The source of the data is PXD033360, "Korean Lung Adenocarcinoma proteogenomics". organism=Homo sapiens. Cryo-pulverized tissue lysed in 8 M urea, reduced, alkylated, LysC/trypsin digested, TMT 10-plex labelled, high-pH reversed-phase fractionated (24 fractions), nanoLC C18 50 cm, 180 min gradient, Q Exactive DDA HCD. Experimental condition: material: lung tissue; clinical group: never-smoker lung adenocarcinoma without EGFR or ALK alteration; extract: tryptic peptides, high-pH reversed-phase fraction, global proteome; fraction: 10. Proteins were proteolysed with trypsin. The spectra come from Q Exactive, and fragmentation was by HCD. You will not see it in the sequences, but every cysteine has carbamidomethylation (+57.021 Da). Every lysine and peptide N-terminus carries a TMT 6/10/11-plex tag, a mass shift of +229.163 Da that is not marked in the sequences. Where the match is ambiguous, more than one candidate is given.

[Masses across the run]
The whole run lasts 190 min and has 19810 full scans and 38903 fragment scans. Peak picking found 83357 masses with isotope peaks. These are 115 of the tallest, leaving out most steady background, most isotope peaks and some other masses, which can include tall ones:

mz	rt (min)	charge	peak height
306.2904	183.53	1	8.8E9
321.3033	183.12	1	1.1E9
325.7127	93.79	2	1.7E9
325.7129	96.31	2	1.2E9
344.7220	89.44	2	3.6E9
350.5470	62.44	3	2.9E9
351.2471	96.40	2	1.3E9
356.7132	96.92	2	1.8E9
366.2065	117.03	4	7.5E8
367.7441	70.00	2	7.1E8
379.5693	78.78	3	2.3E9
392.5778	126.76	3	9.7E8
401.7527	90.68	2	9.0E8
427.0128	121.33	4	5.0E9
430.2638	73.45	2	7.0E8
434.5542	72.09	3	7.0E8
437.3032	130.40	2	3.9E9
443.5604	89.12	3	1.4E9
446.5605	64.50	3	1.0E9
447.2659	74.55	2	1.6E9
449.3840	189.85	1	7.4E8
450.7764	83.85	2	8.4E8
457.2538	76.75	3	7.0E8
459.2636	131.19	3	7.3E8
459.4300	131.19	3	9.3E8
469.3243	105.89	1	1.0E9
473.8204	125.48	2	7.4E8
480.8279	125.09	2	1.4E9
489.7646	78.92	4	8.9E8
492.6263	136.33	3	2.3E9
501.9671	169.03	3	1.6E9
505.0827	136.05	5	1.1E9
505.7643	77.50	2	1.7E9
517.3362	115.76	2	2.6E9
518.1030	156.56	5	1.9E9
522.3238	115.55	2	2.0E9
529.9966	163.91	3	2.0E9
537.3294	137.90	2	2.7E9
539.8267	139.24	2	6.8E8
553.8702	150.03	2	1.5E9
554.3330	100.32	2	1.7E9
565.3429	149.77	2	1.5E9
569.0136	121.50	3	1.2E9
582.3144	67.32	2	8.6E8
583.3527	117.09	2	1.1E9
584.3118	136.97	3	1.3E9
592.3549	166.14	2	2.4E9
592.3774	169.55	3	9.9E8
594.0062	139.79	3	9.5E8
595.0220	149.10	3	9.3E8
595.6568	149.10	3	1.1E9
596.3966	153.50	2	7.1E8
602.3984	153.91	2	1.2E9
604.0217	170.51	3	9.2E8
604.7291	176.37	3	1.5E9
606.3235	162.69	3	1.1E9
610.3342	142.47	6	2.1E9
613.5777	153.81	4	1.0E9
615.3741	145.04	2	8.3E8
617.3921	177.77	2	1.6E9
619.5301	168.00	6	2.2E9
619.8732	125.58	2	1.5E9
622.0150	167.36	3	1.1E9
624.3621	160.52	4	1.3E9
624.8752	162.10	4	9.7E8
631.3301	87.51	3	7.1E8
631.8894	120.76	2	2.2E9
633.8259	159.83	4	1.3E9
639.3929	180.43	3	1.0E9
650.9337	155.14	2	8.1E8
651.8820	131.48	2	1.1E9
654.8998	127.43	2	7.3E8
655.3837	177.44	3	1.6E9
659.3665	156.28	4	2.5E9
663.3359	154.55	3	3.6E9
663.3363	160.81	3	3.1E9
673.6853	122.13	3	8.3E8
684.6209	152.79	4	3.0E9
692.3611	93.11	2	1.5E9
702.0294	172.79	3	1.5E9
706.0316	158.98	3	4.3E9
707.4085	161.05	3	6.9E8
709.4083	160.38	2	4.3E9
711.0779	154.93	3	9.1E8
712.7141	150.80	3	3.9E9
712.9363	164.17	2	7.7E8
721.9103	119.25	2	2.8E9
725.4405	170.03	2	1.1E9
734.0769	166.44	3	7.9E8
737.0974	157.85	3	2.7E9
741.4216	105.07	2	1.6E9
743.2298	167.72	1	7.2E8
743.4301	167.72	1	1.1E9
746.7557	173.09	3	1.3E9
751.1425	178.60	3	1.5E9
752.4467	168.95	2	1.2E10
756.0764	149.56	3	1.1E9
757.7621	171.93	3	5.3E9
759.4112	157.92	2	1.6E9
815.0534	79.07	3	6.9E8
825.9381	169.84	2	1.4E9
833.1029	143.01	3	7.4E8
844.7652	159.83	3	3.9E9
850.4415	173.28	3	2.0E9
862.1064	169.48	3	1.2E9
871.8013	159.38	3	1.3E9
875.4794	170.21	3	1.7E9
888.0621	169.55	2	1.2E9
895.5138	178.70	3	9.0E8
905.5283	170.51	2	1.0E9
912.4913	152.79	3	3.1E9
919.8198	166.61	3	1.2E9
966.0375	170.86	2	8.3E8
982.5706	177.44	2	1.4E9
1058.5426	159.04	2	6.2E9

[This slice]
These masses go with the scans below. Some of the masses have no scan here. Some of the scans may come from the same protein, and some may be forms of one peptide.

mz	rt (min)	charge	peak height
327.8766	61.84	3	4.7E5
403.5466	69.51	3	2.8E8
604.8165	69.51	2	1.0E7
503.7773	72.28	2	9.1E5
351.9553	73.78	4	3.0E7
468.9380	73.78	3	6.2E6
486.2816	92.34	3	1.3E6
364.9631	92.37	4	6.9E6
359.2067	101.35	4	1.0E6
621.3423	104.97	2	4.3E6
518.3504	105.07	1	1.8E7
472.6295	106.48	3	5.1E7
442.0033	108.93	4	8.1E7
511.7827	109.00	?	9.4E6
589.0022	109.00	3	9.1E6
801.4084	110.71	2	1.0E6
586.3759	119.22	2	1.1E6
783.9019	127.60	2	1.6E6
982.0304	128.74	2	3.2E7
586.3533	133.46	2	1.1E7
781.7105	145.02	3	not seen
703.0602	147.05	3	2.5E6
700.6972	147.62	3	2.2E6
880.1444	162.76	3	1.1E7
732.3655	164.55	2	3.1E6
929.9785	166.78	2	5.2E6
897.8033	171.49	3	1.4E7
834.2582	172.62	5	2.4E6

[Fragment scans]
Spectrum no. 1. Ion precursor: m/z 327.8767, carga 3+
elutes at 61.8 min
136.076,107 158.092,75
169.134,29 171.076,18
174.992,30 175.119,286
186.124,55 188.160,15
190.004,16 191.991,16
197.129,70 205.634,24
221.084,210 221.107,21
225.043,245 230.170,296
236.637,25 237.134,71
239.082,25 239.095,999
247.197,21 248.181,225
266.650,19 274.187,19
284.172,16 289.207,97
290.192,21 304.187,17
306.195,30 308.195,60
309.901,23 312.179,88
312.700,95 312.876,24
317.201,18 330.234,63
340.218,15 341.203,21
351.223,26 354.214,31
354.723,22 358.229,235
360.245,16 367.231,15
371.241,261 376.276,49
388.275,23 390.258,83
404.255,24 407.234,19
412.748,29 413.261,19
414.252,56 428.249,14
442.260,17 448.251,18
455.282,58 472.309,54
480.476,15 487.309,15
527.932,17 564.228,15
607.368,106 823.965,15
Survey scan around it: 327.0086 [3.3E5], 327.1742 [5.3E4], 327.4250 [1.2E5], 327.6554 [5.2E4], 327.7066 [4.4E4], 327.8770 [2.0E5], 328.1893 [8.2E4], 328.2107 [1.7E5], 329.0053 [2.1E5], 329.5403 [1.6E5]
Possible identities: no confident match

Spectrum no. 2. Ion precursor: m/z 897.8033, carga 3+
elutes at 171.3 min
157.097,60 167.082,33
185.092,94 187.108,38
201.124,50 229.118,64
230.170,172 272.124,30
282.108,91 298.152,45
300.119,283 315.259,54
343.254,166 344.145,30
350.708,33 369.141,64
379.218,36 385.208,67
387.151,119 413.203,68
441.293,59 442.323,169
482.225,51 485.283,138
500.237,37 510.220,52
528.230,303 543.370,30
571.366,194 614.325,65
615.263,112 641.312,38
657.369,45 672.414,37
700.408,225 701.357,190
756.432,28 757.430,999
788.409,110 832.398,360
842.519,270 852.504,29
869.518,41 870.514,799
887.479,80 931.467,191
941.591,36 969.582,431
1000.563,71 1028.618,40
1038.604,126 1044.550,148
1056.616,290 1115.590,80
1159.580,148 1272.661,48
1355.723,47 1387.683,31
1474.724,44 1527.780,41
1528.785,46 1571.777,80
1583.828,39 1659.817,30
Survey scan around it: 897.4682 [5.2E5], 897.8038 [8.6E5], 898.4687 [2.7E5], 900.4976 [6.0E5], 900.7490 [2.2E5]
Possible identities:
1. LVEEGIVSPSDLDLVM(+15.99)SEGLGMR (confidence 0.70)
2. LVEEGIVSPSDLDLVMSEGLGM(+15.99)R (confidence 0.20)
The peaks do not settle the modification site.
From: Lambda-crystallin homolog (CRYL1, Q9Y2S2)
Marked peaks for the leading candidate:
b5+: 757.430
b6+: 870.514
b7+: 969.582
y8-CH4SO+: 832.398
int PSDLD: 528.230
b8+: 1056.616
int PSD: 300.119
a6+: 842.519
b4+: 700.408
b3+: 571.366
y9-CH4SO+: 931.467
whole tag: 230.170
b2+: 442.323
b1+: 343.254
y10-CH4SO+: 1044.550
y11-CH4SO+: 1159.580
b8-H2O+: 1038.604
int SPSD: 387.151
int SP: 185.092
int PSD-H2O: 282.108
y15-CH4SO+: 1571.777
int PSDL: 413.203
int VE: 229.118
int SP-CO: 157.097
a1+: 315.259
int VE-CO: 201.124
y12-CH4SO+: 1272.661
b11+: 1355.723
y14-CH4SO+: 1474.724
a8+: 1028.618
b13+: 1583.828
int PSDLDL: 641.312
int VS: 187.108
a4+: 672.414
a7+: 941.591
int SP-H2O: 167.082
y13-CH4SO+: 1387.683
int DLD: 344.145
a3+: 543.370
int SPS: 272.124
b6-H2O+: 852.504

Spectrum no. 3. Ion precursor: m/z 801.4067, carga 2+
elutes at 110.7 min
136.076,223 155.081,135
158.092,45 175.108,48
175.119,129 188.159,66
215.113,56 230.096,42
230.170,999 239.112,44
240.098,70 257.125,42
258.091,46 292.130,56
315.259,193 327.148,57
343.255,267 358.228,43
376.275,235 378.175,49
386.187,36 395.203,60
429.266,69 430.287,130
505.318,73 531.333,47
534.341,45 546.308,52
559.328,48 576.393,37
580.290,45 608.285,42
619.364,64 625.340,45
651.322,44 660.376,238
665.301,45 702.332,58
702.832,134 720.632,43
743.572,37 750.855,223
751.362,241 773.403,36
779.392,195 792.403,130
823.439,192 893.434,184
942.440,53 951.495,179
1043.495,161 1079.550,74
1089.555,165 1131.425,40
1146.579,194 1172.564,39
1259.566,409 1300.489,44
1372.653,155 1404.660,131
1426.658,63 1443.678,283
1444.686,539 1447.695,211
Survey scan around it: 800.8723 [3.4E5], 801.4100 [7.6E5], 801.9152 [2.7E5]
Possible identities:
1. ISQ(+0.98)TYQQQYGR (confidence 0.99)
From: Annexin A4 (ANXA4, P09525)
Marked peaks:
whole tag: 230.170
y10+: 1259.566
b1+: 343.255
b4+: 660.376
imm. Y: 136.076
a1+: 315.259
b5+: 823.439
b6+: 951.495
y8+: 1043.495
precursor-H2O++: 792.403
b2+: 430.287
y1+: 175.119
b7+: 1079.550
y3+: 395.203
y2-NH3+: 215.113
y7+: 942.440
y3-NH3+: 378.175
b3+: 559.328
a3+: 531.333
y1-NH3+: 158.092
y5+: 651.322

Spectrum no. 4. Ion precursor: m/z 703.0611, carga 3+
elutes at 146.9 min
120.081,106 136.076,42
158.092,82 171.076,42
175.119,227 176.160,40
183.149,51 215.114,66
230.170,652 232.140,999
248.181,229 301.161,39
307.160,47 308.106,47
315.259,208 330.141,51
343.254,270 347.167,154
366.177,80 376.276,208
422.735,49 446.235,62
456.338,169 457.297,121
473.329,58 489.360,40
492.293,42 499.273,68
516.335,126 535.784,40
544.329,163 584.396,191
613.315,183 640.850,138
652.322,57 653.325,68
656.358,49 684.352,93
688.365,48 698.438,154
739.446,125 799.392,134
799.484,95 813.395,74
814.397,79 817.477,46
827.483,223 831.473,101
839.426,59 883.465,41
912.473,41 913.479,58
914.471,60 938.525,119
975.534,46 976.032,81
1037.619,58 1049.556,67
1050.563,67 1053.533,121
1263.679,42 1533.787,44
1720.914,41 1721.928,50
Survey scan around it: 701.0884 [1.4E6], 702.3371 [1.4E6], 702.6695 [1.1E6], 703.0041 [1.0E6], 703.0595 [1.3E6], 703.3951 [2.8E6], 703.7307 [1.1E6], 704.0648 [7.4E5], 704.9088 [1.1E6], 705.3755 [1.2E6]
Possible identities:
1. ILQNEPLPERLEVN(+0.98)GR (confidence 0.99)
From: Double-stranded RNA-binding protein Staufen homolog 1 (STAU1, O95793)
Marked peaks:
y2+: 232.140
whole tag: 230.170
b1+: 343.254
y1+: 175.119
b5+: 827.483
a1+: 315.259
b3+: 584.396
b2+: 456.338
y3+: 347.167
b4+: 698.438
y11++: 640.850
y9-NH3+: 1053.533
b14++: 938.525
b12++: 831.473
a5+: 799.484
y1-NH3+: 158.092
y2-NH3+: 215.114
y4+: 446.235
b7+: 1037.619
y3-NH3+: 330.141
y7++: 422.735
y6+: 688.365
y11-NH3+: 1263.679
y9++: 535.784

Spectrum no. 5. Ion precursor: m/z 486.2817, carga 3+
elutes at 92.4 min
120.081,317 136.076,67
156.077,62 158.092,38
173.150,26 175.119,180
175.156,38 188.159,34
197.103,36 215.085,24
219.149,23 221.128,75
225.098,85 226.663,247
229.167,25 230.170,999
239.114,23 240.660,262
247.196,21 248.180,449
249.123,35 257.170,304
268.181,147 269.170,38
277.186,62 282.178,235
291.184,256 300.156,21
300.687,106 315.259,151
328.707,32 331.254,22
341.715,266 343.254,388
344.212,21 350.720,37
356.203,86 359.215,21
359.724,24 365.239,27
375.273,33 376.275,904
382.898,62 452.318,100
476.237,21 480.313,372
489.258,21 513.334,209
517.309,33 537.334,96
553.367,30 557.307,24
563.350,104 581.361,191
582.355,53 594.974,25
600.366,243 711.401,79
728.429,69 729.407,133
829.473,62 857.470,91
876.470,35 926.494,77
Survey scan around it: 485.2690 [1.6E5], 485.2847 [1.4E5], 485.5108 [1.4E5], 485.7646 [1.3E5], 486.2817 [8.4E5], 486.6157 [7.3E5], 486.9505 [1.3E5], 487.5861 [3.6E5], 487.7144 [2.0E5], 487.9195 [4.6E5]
Possible identities:
1. LHTFESHK (confidence 0.99)
From: Histone-binding protein RBBP7 (RBBP7, Q16576)
Marked peaks:
whole tag: 230.170
y1+: 376.275
b1+: 343.254
b2+: 480.313
imm. F: 120.081
y2++: 257.170
b2++: 240.660
b3++: 291.184
y3+: 600.366
b3-H2O++: 282.178
y2+: 513.334
b3+: 581.361
a1+: 315.259
y4+: 729.407
y3++: 300.687
b3-H2O+: 563.350
a2+: 452.318
b5+: 857.470
y4-H2O++: 356.203
int SH: 225.098
y4-H2O+: 711.401
b6-H2O+: 926.494
int TF-CO: 221.128
b4+: 728.429
a5+: 829.473
y3-H2O+: 582.355
int SH-CO: 197.103
y5+: 876.470
int TF: 249.123
a3+: 553.367
int HT: 239.114

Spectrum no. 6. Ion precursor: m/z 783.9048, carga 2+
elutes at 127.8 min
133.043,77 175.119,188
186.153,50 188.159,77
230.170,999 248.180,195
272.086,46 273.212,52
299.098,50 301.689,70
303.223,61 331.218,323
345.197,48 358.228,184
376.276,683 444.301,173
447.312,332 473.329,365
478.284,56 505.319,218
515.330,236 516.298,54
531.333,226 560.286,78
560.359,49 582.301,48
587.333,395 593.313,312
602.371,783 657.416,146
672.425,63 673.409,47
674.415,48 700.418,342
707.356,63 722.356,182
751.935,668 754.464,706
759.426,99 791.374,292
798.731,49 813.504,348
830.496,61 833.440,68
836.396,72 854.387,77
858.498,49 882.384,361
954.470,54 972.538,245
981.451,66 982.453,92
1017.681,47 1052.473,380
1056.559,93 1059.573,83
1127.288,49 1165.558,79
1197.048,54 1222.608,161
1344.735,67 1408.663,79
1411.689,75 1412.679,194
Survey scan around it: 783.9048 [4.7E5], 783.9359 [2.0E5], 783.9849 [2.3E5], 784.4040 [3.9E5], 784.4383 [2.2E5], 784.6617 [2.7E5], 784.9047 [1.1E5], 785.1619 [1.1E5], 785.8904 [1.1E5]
Possible identities:
1. DSQFETDIVQR (confidence 0.70)
From: A-kinase anchor protein 9 (AKAP9, Q99996), if the peptide is right
Marked peaks:
whole tag: 230.170
b7+: 1052.473
y4+: 515.330
y1+: 175.119
y10+: 1222.608
b8+: 1165.558
b3+: 560.286
b5+: 836.396
b4+: 707.356
b1+: 345.197

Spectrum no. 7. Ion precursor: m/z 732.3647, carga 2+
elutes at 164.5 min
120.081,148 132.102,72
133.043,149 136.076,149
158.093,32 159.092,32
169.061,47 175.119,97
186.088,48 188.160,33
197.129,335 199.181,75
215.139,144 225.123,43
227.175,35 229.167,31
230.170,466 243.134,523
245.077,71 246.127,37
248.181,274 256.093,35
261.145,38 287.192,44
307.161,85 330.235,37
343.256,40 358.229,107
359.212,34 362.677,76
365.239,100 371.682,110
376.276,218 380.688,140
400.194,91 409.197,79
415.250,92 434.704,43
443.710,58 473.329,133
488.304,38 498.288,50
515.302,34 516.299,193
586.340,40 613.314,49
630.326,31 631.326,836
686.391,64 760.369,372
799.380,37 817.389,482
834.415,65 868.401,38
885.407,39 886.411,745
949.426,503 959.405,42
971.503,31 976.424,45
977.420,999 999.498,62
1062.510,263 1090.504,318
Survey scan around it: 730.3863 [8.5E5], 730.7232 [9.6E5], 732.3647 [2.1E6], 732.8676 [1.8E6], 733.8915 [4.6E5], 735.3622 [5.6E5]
Possible identities:
1. GAGTDEGCLIEI (confidence 0.99)
From: Annexin A4 (ANXA4, P09525)
Marked peaks:
b8+: 977.420
b5+: 631.326
y2-H2O+: 243.134
a8+: 949.426
b7+: 817.389
whole tag: 230.170
b6+: 760.369
b9+: 1090.504
a9+: 1062.510
b4+: 516.299
imm. C(cam): 133.043
b2+: 358.229
b3+: 415.250
int LI-CO: 199.181
y1+: 132.102
int DE: 245.077
b4-H2O+: 498.288
b5-H2O+: 613.314
b1+: 287.192
b8-H2O+: 959.405
a4+: 488.304
y2+: 261.145
b7-H2O+: 799.380
a2+: 330.235
int LI: 227.175

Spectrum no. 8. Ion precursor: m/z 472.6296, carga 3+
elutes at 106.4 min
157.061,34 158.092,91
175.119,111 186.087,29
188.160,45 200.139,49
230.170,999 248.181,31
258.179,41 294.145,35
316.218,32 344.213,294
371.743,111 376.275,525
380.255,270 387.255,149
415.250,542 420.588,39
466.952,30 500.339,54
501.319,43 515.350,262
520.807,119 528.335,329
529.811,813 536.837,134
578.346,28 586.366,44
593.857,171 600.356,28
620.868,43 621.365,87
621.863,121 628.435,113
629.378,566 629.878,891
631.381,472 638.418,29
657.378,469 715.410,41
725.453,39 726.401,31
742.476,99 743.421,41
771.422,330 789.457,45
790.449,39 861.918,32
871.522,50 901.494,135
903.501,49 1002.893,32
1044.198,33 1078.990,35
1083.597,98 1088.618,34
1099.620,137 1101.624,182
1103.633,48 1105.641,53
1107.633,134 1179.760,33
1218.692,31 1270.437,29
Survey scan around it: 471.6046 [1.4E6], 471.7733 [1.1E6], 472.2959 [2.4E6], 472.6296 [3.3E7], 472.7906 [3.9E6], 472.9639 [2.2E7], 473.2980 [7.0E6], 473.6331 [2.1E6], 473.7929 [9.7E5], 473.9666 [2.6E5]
Possible identities:
1. NALENIRK (confidence 0.99)
From: Lambda-crystallin homolog (CRYL1, Q9Y2S2)
Marked peaks:
whole tag: 230.170
a4+: 629.378
b2+: 415.250
y1+: 376.275
b4+: 657.378
b5+: 771.422
b3+: 528.335
b1+: 344.213
y4++: 380.255
y2-NH3+: 515.350
a2+: 387.255
y7++: 536.837
b7++: 520.807
y3-NH3+: 628.435
y4-NH3++: 371.743
y4-NH3+: 742.476
a3+: 500.339
y5-NH3+: 871.522
y6++: 501.319
a5+: 743.421
y2-NH3++: 258.179
a1+: 316.218
precursor-NH3+++: 466.952

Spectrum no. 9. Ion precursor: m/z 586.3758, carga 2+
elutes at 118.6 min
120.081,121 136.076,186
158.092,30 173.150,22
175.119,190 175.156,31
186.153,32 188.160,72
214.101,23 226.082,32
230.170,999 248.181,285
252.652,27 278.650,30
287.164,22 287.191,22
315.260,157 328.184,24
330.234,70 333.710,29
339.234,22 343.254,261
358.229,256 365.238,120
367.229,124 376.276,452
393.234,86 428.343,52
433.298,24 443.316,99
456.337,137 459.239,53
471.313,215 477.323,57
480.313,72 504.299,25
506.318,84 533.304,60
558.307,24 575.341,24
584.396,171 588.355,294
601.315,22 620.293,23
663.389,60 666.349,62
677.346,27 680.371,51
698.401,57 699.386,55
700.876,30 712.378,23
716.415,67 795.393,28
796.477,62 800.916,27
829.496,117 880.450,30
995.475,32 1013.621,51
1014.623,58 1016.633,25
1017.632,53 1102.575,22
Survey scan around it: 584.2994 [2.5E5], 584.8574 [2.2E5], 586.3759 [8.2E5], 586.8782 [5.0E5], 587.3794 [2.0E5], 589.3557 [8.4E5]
Possible identities: unknown

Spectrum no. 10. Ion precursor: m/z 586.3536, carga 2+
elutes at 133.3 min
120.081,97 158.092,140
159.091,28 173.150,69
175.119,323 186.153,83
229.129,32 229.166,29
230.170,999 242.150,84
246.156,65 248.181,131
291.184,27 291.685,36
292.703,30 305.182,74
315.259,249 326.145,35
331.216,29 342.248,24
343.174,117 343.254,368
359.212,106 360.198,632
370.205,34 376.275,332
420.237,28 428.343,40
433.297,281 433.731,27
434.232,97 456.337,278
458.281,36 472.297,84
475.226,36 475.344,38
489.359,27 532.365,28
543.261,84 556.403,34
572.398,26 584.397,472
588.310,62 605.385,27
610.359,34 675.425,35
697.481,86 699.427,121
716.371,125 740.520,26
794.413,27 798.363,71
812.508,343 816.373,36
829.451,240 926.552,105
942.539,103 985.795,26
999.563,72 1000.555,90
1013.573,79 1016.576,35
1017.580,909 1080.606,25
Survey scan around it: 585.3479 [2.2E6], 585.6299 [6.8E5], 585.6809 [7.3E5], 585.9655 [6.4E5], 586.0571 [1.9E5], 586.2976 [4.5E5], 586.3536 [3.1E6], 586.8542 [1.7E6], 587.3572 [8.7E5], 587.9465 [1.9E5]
Possible identities:
1. LLQIDNAR (confidence 0.70)
2. ILQIDNAR (confidence 0.30)
The I/L forms fit the peaks equally well.
From: Keratin, type I cytoskeletal 17 (KRT17, Q04695) (or a close relative), a common contaminant
Marked peaks for the leading candidate:
whole tag: 230.170
y3+: 360.198
b3+: 584.397
b1+: 343.254
b5+: 812.508
y1+: 175.119
b2+: 456.337
a1+: 315.259
y7+: 829.451
y1-NH3+: 158.092
y6+: 716.371
y3-NH3+: 343.174
b6+: 926.552
b4+: 697.481
int LQ: 242.150
y2+: 246.156
y5+: 588.310
a2+: 428.343
y4+: 475.226
a3+: 556.403
y2-NH3+: 229.129

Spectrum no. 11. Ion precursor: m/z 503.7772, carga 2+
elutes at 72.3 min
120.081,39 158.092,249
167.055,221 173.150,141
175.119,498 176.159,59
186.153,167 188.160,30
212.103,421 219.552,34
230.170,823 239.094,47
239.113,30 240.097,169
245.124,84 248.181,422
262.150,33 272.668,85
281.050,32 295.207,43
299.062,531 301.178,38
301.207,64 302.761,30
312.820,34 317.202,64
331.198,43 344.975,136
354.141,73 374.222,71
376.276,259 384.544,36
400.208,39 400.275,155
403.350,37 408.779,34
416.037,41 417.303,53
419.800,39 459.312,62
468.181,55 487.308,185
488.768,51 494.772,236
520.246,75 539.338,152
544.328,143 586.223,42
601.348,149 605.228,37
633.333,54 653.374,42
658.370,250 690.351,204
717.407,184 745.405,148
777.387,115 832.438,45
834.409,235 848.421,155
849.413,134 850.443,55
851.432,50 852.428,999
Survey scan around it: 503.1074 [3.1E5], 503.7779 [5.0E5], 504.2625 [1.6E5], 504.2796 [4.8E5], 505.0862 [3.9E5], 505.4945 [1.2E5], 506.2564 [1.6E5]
Possible identities:
1. SGLGGGSSR (confidence 0.99)
From: Keratin, type I cytoskeletal 17 (KRT17, Q04695) (or a close relative), a common contaminant
Marked peaks:
whole tag: 230.170
y1+: 175.119
b6+: 658.370
y1-NH3+: 158.092
precursor-H2O++: 494.772
y8+: 690.351
b3+: 487.308
a7+: 717.407
b5+: 601.348
b7+: 745.405
b4+: 544.328
y2-NH3+: 245.124
y6+: 520.246
b2+: 374.222
b1+: 317.202
a3+: 459.312
y7+: 633.333
b8+: 832.438
y2+: 262.150

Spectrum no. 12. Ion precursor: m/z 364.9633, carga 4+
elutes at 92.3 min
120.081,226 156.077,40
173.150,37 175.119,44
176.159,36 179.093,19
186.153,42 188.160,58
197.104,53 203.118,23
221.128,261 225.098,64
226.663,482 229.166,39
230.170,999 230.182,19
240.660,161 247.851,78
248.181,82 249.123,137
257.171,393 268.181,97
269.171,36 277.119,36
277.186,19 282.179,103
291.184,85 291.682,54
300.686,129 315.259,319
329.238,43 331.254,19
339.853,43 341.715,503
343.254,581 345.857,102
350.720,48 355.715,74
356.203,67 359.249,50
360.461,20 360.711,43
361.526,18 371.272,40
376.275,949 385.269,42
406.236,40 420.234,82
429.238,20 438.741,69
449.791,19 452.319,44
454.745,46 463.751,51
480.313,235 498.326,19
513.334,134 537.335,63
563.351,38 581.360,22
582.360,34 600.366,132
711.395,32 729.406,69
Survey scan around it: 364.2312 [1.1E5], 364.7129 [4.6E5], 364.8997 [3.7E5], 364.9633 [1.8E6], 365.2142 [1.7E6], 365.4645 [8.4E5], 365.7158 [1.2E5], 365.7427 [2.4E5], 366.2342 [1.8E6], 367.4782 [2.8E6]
Same neutral mass as scan 5, at another charge and at about the same time. Shared peaks include that scan's b3+, b3++, y1+, y2+, y2++, y3+, y3++ and y4+.
Possible identities:
1. LHTFESHK (confidence 0.99)
From: Histone-binding protein RBBP7 (RBBP7, Q16576)
Marked peaks:
whole tag: 230.170
y1+: 376.275
b1+: 343.254
y2++: 257.171
a1+: 315.259
int TF-CO: 221.128
b2+: 480.313
imm. F: 120.081
b2++: 240.660
int TF: 249.123
y2+: 513.334
y3+: 600.366
y3++: 300.686
b3-H2O++: 282.179
b3++: 291.184
b5-H2O++: 420.234
b4-H2O++: 355.715
y5++: 438.741
y4+: 729.406
y4-H2O++: 356.203
int SH: 225.098
y3-H2O++: 291.682
int SH-CO: 197.104
b6-H2O++: 463.751
y1-NH3+: 359.249
a2+: 452.319
b3-H2O+: 563.351
int FE: 277.119
y3-H2O+: 582.360
y4-H2O+: 711.395
b3+: 581.360
precursor-H2O++++: 360.461
b5++: 429.238

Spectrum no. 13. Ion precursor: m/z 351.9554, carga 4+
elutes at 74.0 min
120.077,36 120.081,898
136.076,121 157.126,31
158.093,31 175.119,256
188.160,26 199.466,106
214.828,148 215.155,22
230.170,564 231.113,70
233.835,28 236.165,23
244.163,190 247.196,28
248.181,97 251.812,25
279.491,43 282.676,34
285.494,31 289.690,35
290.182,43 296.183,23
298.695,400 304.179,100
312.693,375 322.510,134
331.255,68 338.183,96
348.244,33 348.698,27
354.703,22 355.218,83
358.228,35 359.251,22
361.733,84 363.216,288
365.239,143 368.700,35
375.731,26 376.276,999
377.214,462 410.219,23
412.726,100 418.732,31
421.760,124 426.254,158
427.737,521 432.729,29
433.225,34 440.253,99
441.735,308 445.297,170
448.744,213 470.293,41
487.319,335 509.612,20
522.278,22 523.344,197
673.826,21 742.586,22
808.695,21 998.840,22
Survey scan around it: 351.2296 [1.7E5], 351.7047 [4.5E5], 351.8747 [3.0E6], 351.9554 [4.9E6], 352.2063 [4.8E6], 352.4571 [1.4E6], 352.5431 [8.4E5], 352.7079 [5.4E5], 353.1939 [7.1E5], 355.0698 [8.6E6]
Possible identities:
1. TRHEEFK (confidence 0.95)
From: Nucleobindin-2 (NUCB2, P80303)
Marked peaks:
y1+: 376.276
imm. F: 120.081
whole tag: 230.170
b4++: 377.214
b3++: 312.693
b2+: 487.319
b5++: 441.735
y2+: 523.344
b2++: 244.163
b3-NH3++: 304.179
b2-NH3+: 470.293
b4-NH3++: 368.700
b5-NH3++: 433.225
b5-H2O++: 432.729
b4+++: 251.812
y1-NH3+: 359.251

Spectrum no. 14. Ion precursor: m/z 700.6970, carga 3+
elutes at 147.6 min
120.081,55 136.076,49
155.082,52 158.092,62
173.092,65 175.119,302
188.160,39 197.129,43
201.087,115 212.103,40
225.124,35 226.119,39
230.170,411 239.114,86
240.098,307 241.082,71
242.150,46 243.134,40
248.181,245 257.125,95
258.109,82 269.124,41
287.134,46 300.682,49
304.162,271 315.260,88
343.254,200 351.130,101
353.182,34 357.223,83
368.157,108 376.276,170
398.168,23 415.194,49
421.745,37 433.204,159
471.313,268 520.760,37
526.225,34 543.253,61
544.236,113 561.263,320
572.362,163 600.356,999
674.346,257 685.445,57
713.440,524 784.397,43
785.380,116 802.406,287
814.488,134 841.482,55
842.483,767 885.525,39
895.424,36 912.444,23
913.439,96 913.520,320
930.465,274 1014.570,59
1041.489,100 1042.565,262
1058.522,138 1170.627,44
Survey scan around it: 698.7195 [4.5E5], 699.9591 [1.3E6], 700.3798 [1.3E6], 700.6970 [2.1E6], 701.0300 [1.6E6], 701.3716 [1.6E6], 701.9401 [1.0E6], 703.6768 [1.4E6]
Possible identities:
1. LQELEAEQQQIQEER (confidence 0.99)
From: A-kinase anchor protein 9 (AKAP9, Q99996)
Marked peaks:
b3+: 600.356
b5+: 842.483
b4+: 713.440
whole tag: 230.170
b6+: 913.520
y4+: 561.263
int QE-H2O: 240.098
y1+: 175.119
y6+: 802.406
y7+: 930.465
y2+: 304.162
b2+: 471.313
b7+: 1042.565
y5+: 674.346
b1+: 343.254
a3+: 572.362
y3+: 433.204
y8+: 1058.522
a5+: 814.488
y6-NH3+: 785.380
int EA: 201.087
y4-NH3+: 544.236
y8-NH3+: 1041.489
y7-NH3+: 913.439
int QQ: 257.125
a1+: 315.260
int QE: 258.109
int EA-CO: 173.092
y1-NH3+: 158.092
y4-H2O+: 543.253
a7+: 1014.570
a4+: 685.445
y3-H2O+: 415.194
int QI: 242.150
y2-NH3+: 287.134
b8+: 1170.627
y6-H2O+: 784.397
int EL: 243.134
a6+: 885.525
y8-H2O++: 520.760
int EL-H2O: 225.124

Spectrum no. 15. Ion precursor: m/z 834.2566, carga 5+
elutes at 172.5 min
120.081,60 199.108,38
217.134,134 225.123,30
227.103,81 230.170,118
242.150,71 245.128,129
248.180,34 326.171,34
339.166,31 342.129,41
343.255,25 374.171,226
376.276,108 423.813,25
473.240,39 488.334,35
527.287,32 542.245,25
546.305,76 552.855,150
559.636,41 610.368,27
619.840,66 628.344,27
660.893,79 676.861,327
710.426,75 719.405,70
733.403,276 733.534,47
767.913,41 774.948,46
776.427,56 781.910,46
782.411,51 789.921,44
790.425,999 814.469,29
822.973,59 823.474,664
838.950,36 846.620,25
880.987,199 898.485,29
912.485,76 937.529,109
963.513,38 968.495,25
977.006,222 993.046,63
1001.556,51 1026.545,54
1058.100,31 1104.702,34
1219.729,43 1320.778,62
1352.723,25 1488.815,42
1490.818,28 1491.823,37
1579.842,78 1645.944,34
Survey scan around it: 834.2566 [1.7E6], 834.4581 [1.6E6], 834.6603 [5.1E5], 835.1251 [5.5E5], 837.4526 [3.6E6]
Possible identities:
1. LTRPGSSYFNLNPFEVLQIDPEVTDEEIKK via the M+1 peak (confidence 0.98)
From: DnaJ homolog subfamily C member 8 (DNAJC8, O75937)
Marked peaks:
b12++: 790.425
y10++: 823.474
b10++: 676.861
b11++: 733.403
int PFE: 374.171
b15++: 977.006
y11++: 880.987
y5++: 552.855
int PF-CO: 217.134
int PF: 245.128
whole tag: 230.170
y12++: 937.529
y1+: 376.276
int PE: 227.103
y7++: 660.893
b12+: 1579.842
b8++: 546.305
b14++: 912.485
y8++: 710.426
int LQ: 242.150
b9++: 619.840
y13-NH3++: 993.046
y7+: 1320.778
imm. F: 120.081
b16++: 1026.545
b12-NH3++ M+1: 782.411
y13++: 1001.556
y2+: 733.534
b12-NH3++: 781.910
y9++: 774.948
y6+: 1219.729
int DPE: 342.129
int PFEV: 473.240
int PE-CO: 199.108
b13++: 838.950
y4++: 488.334
int IDP: 326.171
y5+: 1104.702
y10+: 1645.944
y14++: 1058.100
y10-H2O++: 814.469
y6++: 610.368
y3+: 846.620
b10+: 1352.723
y3++: 423.813
b1+: 343.255
int PEVTD: 542.245
b15-NH3++: 968.495

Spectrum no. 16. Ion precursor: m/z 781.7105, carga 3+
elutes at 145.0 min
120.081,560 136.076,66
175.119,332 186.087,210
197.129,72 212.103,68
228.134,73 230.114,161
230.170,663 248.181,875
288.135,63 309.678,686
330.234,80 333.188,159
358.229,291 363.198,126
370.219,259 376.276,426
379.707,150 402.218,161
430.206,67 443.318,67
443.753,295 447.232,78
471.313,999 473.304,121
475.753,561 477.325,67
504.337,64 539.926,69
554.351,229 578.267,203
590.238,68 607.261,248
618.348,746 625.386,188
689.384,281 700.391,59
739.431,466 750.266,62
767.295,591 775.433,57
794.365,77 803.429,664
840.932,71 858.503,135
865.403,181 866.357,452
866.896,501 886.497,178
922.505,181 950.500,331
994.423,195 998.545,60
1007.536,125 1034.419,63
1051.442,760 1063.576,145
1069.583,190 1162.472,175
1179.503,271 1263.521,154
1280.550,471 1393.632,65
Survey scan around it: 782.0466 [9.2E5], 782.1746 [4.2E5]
Possible identities:
1. GALM(+15.99)ANFLTQGQVCCNGTR (confidence 0.99)
From: 4-trimethylaminobutyraldehyde dehydrogenase (ALDH9A1, P49189)
Marked peaks:
b3+: 471.313
y9+: 1051.442
b4+: 618.348
b6+: 803.429
whole tag: 230.170
y6+: 767.295
imm. F: 120.081
y11+: 1280.550
b6-CH4SO+: 739.431
y7+: 866.357
y1+: 175.119
b7+: 950.500
b2+: 358.229
b5+: 689.384
y10+: 1179.503
y5+: 607.261
b4-CH4SO+: 554.351
int AN: 186.087
y8+: 994.423
b5-CH4SO+: 625.386
a7+: 922.505
b7-CH4SO+: 886.497
y10-NH3+: 1162.472
int TQ: 230.114
y3+: 333.188
y11-NH3+: 1263.521
b8+: 1063.576
a2+: 330.234
y4+: 447.232
int QV: 228.134
y5-NH3+: 590.238
int TQ-H2O: 212.103
y4-NH3+: 430.206
a3+: 443.318
y12+: 1393.632
y9-NH3+: 1034.419
y6-NH3+: 750.266
a6+: 775.433

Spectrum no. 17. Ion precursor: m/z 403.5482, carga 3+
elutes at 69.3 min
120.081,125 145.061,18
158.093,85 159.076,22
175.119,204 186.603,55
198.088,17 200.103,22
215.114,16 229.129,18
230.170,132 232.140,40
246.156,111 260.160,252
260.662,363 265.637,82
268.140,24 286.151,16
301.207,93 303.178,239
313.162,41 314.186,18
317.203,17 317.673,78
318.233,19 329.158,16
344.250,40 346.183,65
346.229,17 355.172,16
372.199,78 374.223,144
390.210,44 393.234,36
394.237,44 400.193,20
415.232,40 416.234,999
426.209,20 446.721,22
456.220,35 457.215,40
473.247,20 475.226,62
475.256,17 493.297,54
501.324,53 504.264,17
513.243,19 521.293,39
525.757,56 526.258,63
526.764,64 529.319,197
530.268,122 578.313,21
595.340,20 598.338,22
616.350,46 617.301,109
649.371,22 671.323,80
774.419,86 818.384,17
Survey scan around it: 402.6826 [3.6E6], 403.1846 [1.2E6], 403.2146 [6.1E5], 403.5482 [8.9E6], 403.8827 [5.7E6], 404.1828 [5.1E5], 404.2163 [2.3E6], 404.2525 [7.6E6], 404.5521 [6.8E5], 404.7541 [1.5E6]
Possible identities:
1. SGFGRENGR (confidence 0.99)
From: 4-trimethylaminobutyraldehyde dehydrogenase (ALDH9A1, P49189)
Marked peaks:
y1+: 175.119
b2+: 374.223
whole tag: 230.170
imm. F: 120.081
y1-NH3+: 158.093
y6-NH3+: 671.323
y3+: 346.183
y4+: 475.226
a3+: 493.297
y4-H2O+: 457.215
y2+: 232.140
b3+: 521.293
y8++: 446.721
b4+: 578.313
int REN: 400.193
a2+: 346.229
y7-NH3+: 818.384
b1+: 317.203
y3-NH3+: 329.158
y2-NH3+: 215.114

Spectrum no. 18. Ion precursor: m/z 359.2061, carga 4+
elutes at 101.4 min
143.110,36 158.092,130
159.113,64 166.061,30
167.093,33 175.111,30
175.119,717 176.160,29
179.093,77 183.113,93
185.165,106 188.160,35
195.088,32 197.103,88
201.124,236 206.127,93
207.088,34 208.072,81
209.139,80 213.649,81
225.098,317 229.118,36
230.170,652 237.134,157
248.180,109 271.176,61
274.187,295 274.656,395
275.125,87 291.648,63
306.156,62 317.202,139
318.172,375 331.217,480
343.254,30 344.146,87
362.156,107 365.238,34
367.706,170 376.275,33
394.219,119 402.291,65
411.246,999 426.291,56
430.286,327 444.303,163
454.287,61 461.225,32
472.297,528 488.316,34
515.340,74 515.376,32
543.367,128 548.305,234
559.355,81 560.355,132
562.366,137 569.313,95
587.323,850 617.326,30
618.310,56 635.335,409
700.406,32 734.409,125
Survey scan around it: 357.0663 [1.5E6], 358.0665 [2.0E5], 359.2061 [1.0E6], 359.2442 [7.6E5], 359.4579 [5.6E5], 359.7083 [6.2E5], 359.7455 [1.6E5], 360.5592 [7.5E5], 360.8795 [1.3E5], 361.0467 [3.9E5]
Possible identities:
1. ELDLVSHHVR (confidence 0.99)
From: Nucleobindin-2 (NUCB2, P80303)
Marked peaks:
y3+: 411.246
b3+: 587.323
y1+: 175.119
whole tag: 230.170
b2+: 472.297
a1+: 331.217
y5+: 635.335
y4++: 274.656
y5++: 318.172
int SH: 225.098
y2+: 274.187
int LD-CO: 201.124
y4+: 548.305
y6++: 367.706
a2+: 444.303
int HV: 237.134
y1-NH3+: 158.092
y6+: 734.409
y3-NH3+: 394.219
int SHH: 362.156
b3-H2O+: 569.313
y3++: 206.127
int SH-CO: 197.103
int SHH-H2O: 344.146
int HH: 275.125
int HV-CO: 209.139
b2-H2O+: 454.287
y5-NH3+: 618.310
int LD: 229.118
int SH-H2O: 207.088
int VSHH: 461.225
b4+: 700.406
y5-H2O+: 617.326

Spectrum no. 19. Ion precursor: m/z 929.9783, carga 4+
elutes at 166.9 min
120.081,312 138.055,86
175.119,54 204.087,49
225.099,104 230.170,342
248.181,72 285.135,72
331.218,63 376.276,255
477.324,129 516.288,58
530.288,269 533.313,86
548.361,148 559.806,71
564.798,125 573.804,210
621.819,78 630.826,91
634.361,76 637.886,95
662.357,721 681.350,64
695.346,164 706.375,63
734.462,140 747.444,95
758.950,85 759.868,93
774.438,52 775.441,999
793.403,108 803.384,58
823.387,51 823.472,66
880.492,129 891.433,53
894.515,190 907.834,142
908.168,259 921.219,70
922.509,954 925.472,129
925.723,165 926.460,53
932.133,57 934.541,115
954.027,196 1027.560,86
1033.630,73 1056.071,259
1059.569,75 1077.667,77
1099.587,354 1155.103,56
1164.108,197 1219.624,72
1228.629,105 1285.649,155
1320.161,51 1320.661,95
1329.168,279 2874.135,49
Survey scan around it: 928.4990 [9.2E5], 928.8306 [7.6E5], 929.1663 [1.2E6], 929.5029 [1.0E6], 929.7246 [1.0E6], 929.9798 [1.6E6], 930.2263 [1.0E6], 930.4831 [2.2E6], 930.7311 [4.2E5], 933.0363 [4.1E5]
Possible identities:
1. TTTELFHSNEESGFFNELEALRAESVATK via the M+1 peak (confidence 0.99)
From: A-kinase anchor protein 9 (AKAP9, Q99996)
Marked peaks:
b5+: 775.441
b6+: 922.509
b4+: 662.357
y18++: 1099.587
whole tag: 230.170
imm. F: 120.081
y22++: 1329.168
b7++: 530.288
y17++: 1056.071
y1+: 376.276
b8++: 573.804
y19++: 1164.108
y15++: 954.027
a6+: 894.515
precursor-NH3++++ M+1: 925.723
b10++: 695.346
y21++: 1285.649
y3+: 548.361
y5+: 734.462
y2+: 477.324
y14++: 880.492
precursor-NH3++++: 925.472
b8-H2O++: 564.798
y7+: 934.541
y20++: 1228.629
int HS: 225.099
y10++: 637.886
y22-NH3++: 1320.661
a5+: 747.444
b11++: 759.868
b9++: 630.826
b3+: 533.313
y16++: 1027.560
y12++: 758.950
b9-H2O++: 621.819
a4+: 634.361
b7+: 1059.569
y20-H2O++: 1219.624
int FH: 285.135
y13++: 823.472
b1+: 331.218
b12++: 803.384
y23+++: 932.133
y19-H2O++: 1155.103
b13-NH3++: 823.387
y22-H2O++: 1320.161

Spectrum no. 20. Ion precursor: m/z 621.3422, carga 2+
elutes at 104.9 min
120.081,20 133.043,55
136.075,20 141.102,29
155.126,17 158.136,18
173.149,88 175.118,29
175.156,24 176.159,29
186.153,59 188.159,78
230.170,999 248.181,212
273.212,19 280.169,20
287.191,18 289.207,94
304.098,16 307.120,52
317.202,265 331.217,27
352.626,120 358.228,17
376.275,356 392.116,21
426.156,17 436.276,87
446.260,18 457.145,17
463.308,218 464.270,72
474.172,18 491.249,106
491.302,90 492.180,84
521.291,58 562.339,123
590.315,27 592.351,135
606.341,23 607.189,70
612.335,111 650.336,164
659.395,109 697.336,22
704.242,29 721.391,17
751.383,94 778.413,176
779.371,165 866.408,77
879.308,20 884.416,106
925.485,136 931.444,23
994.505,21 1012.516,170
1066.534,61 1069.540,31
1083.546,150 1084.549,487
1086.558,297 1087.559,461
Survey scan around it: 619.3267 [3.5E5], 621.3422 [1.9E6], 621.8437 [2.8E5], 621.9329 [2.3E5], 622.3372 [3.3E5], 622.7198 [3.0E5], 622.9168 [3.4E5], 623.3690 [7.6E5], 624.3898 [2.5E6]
Possible identities:
1. SFGEESK (confidence 0.99)
From: A-kinase anchor protein 9 (AKAP9, Q99996)
Marked peaks:
whole tag: 230.170
y1+: 376.275
b1+: 317.202
y2+: 463.308
y5+: 778.413
b5+: 779.371
b4+: 650.336
y6+: 925.485
y3+: 592.351
precursor-H2O++: 612.335
a1+: 289.207
a5+: 751.383
a2+: 436.276
b6+: 866.408
b2+: 464.270
b3+: 521.291
imm. F: 120.081
b2-H2O+: 446.260
y4+: 721.391

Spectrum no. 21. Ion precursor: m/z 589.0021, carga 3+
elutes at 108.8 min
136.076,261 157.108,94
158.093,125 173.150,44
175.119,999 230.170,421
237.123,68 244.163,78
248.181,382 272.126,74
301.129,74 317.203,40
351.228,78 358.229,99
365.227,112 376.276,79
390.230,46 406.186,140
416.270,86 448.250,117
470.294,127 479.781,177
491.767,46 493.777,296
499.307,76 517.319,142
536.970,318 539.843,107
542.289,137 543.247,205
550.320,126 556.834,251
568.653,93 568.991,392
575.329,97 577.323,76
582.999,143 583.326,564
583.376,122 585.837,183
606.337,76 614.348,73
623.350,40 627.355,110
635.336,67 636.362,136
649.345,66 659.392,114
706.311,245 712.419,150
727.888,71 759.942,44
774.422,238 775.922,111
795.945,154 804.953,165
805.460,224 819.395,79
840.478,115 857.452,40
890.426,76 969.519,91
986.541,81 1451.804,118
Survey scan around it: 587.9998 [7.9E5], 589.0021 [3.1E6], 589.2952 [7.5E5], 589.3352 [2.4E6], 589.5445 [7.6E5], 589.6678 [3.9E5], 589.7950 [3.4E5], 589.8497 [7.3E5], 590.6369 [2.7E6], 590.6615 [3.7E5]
Possible identities:
1. TRLEQEIATYRR (confidence 0.99)
From: Keratin, type I cytoskeletal 17 (KRT17, Q04695) (or a close relative), a common contaminant
Marked peaks:
y1+: 175.119
precursor-NH3+++: 583.326
whole tag: 230.170
b6++: 493.777
imm. Y: 136.076
b8++: 585.837
b11++: 795.945
b4-NH3+: 712.419
precursor-H2O+++: 582.999
b9++: 636.362
b2-NH3+: 470.294
b7++: 550.320
y1-NH3+: 158.093
b3-NH3+: 583.376
b5-NH3+: 840.478
b4++: 365.227
b9-H2O++: 627.355
y1-H2O+: 157.108
b6-NH3+: 969.519
b6+: 986.541
b2++: 244.163
y4-H2O+: 577.323
y5-NH3+: 649.345
y6++: 390.230

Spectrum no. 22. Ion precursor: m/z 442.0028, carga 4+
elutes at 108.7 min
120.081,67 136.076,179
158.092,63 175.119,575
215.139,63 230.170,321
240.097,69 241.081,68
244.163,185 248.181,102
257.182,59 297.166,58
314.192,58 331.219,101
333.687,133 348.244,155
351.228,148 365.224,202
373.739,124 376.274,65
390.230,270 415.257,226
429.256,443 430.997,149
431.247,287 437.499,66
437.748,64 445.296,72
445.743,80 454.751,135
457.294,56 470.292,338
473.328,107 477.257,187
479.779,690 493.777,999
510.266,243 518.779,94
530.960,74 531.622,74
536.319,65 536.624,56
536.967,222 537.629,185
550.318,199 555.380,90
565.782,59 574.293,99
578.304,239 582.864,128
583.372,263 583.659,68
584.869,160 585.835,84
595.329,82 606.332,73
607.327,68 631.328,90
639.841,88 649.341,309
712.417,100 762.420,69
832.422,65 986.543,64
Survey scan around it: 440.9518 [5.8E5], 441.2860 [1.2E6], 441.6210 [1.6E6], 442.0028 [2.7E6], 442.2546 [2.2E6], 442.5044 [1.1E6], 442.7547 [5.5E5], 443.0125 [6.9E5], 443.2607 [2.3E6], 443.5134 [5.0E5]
The same neutral mass as scan 21, in a different charge state and at about the same time. Recurring here: that scan's b2++, b4++, b6+, b6++, b7++, b8++, y1+ and y6++.
Possible identities:
1. TRLEQEIATYRR (confidence 0.99)
From: Keratin, type I cytoskeletal 17 (KRT17, Q04695) (or a close relative), a common contaminant
Marked peaks:
b6++: 493.777
y1+: 175.119
b5++: 429.256
b2-NH3+: 470.292
whole tag: 230.170
y5-NH3+: 649.341
y6++: 390.230
b3-NH3+: 583.372
y8-NH3++: 510.266
y4-NH3+: 578.304
b4++: 365.224
b7++: 550.318
y3-NH3+: 477.257
b2++: 244.163
imm. Y: 136.076
y7++: 454.751
y5++: 333.687
b1+: 331.219
b4-NH3+: 712.417
y9-H2O++: 574.293
y8++: 518.779
y10-NH3++: 631.328
y10++: 639.841
b8++: 585.835
y4+: 595.329
y7-H2O++: 445.743
b11+++: 530.960
y6-NH3+: 762.420
precursor-H2O++++: 437.499
precursor-NH3++++: 437.748
b6+: 986.543
y1-NH3+: 158.092
y2-NH3+: 314.192

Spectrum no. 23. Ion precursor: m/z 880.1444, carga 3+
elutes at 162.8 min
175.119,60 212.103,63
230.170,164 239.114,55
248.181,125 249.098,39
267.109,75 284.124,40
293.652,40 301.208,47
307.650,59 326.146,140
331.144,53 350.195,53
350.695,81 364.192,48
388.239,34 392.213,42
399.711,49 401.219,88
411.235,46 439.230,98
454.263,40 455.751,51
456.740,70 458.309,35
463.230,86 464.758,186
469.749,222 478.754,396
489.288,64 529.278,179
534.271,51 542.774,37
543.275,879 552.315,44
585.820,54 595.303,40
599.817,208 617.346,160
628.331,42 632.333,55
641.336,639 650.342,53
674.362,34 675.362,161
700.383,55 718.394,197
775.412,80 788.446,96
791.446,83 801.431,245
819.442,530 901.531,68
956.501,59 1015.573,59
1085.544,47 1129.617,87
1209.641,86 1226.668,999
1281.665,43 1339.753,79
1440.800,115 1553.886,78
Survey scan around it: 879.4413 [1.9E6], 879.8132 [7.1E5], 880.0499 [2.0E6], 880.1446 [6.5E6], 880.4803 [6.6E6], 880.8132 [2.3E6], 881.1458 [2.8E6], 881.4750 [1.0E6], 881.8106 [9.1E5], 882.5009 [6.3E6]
Possible identities:
1. ASTQTTHELTIPNNLIGCIIGR (confidence 0.99)
From: Poly(rC)-binding protein 1 (PCBP1, Q15365)
Marked peaks:
y11+: 1226.668
b8++: 543.275
b10-H2O++: 641.336
b6+: 819.442
b7++: 478.754
b6-H2O+: 801.431
b7-H2O++: 469.749
b9++: 599.817
b5+: 718.394
whole tag: 230.170
y6+: 675.362
b4+: 617.346
int PNN: 326.146
y13+: 1440.800
int IPNN: 439.230
y7+: 788.446
y10+: 1129.617
y11-NH3+: 1209.641
a6+: 791.446
y12+: 1339.753
y14+: 1553.886
int HE: 267.109
y8+: 901.531
b3+: 489.288
int PN: 212.103
y1+: 175.119
b7+: 956.501
y9+: 1015.573
b5-H2O+: 700.383
int TH: 239.114
int IGC: 331.144
b10++: 650.342
b8-H2O++: 534.271
b8+: 1085.544
b1+: 301.208
int PNNLI: 552.315
b10-H2O+: 1281.665
int HE-H2O: 249.098
y4+: 458.309
b2+: 388.239

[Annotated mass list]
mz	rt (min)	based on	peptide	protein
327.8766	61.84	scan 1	unlabelled	-
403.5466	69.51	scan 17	SGFGRENGR	ALDH9A1
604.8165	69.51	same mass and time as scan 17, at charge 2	SGFGRENGR	ALDH9A1
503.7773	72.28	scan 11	SGLGGGSSR	KRT17 (or a close relative), a contaminant
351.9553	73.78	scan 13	TRHEEFK	NUCB2
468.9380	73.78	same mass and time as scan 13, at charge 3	TRHEEFK	NUCB2
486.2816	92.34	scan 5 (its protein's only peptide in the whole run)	LHTFESHK	RBBP7 (rests on one peptide)
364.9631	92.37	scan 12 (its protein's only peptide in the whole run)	LHTFESHK	RBBP7 (rests on one peptide)
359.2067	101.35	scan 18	ELDLVSHHVR	NUCB2
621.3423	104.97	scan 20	SFGEESK	AKAP9
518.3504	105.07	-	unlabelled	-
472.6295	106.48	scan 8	NALENIRK	CRYL1
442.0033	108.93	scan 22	TRLEQEIATYRR	KRT17 (or a close relative), a contaminant
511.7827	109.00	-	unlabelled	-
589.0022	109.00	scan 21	TRLEQEIATYRR	KRT17 (or a close relative), a contaminant
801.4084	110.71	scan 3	ISQ(+0.98)TYQQQYGR	ANXA4
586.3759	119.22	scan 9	unlabelled	-
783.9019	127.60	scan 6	DSQFETDIVQR (uncertain)	AKAP9, if the peptide is right
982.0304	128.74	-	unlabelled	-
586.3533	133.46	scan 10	LLQIDNAR (I or L uncertain)	KRT17 (or a close relative), a contaminant
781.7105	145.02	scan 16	GALM(+15.99)ANFLTQGQVCCNGTR	ALDH9A1
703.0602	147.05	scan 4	ILQNEPLPERLEVN(+0.98)GR	STAU1
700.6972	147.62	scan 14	LQELEAEQQQIQEER	AKAP9
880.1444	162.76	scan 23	ASTQTTHELTIPNNLIGCIIGR	PCBP1
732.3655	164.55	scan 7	GAGTDEGCLIEI	ANXA4
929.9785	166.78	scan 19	TTTELFHSNEESGFFNELEALRAESVATK via the M+1 peak	AKAP9
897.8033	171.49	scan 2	LVEEGIVSPSDLDLVM(+15.99)SEGLGMR (site uncertain)	CRYL1
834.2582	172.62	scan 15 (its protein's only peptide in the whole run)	LTRPGSSYFNLNPFEVLQIDPEVTDEEIKK via the M+1 peak	DNAJC8 (rests on one peptide)

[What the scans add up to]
- Scans 2 and 8: 2 peptides of Lambda-crystallin homolog (CRYL1, Q9Y2S2). These scans cover residues 44-51 and 209-231 of its 319 residues.
- Scans 3 and 7: 2 peptides of Annexin A4 (ANXA4, P09525). These scans cover residues 101-112 and 124-134 of its 319 residues.
- Scans 10, 11, 21 and 22: 3 peptides of Keratin, type I cytoskeletal 17 (KRT17, Q04695), a common contaminant. These scans cover residues 18-26, 156-163 and 375-386 of its 432 residues. 2 of the peptides could also come from a close relative.
- Scans 13 and 18: 2 peptides of Nucleobindin-2 (NUCB2, P80303). These scans cover residues 91-100 and 172-178 of its 420 residues.
- Scans 14, 19 and 20: 3 peptides of A-kinase anchor protein 9 (AKAP9, Q99996). These scans cover residues 1041-1047, 1959-1973 and 2674-2702 of its 3907 residues. Scan 6 may belong here too.
- Scans 16 and 17: 2 peptides of 4-trimethylaminobutyraldehyde dehydrogenase (ALDH9A1, P49189). These scans cover residues 275-293 and 463-471 of its 494 residues.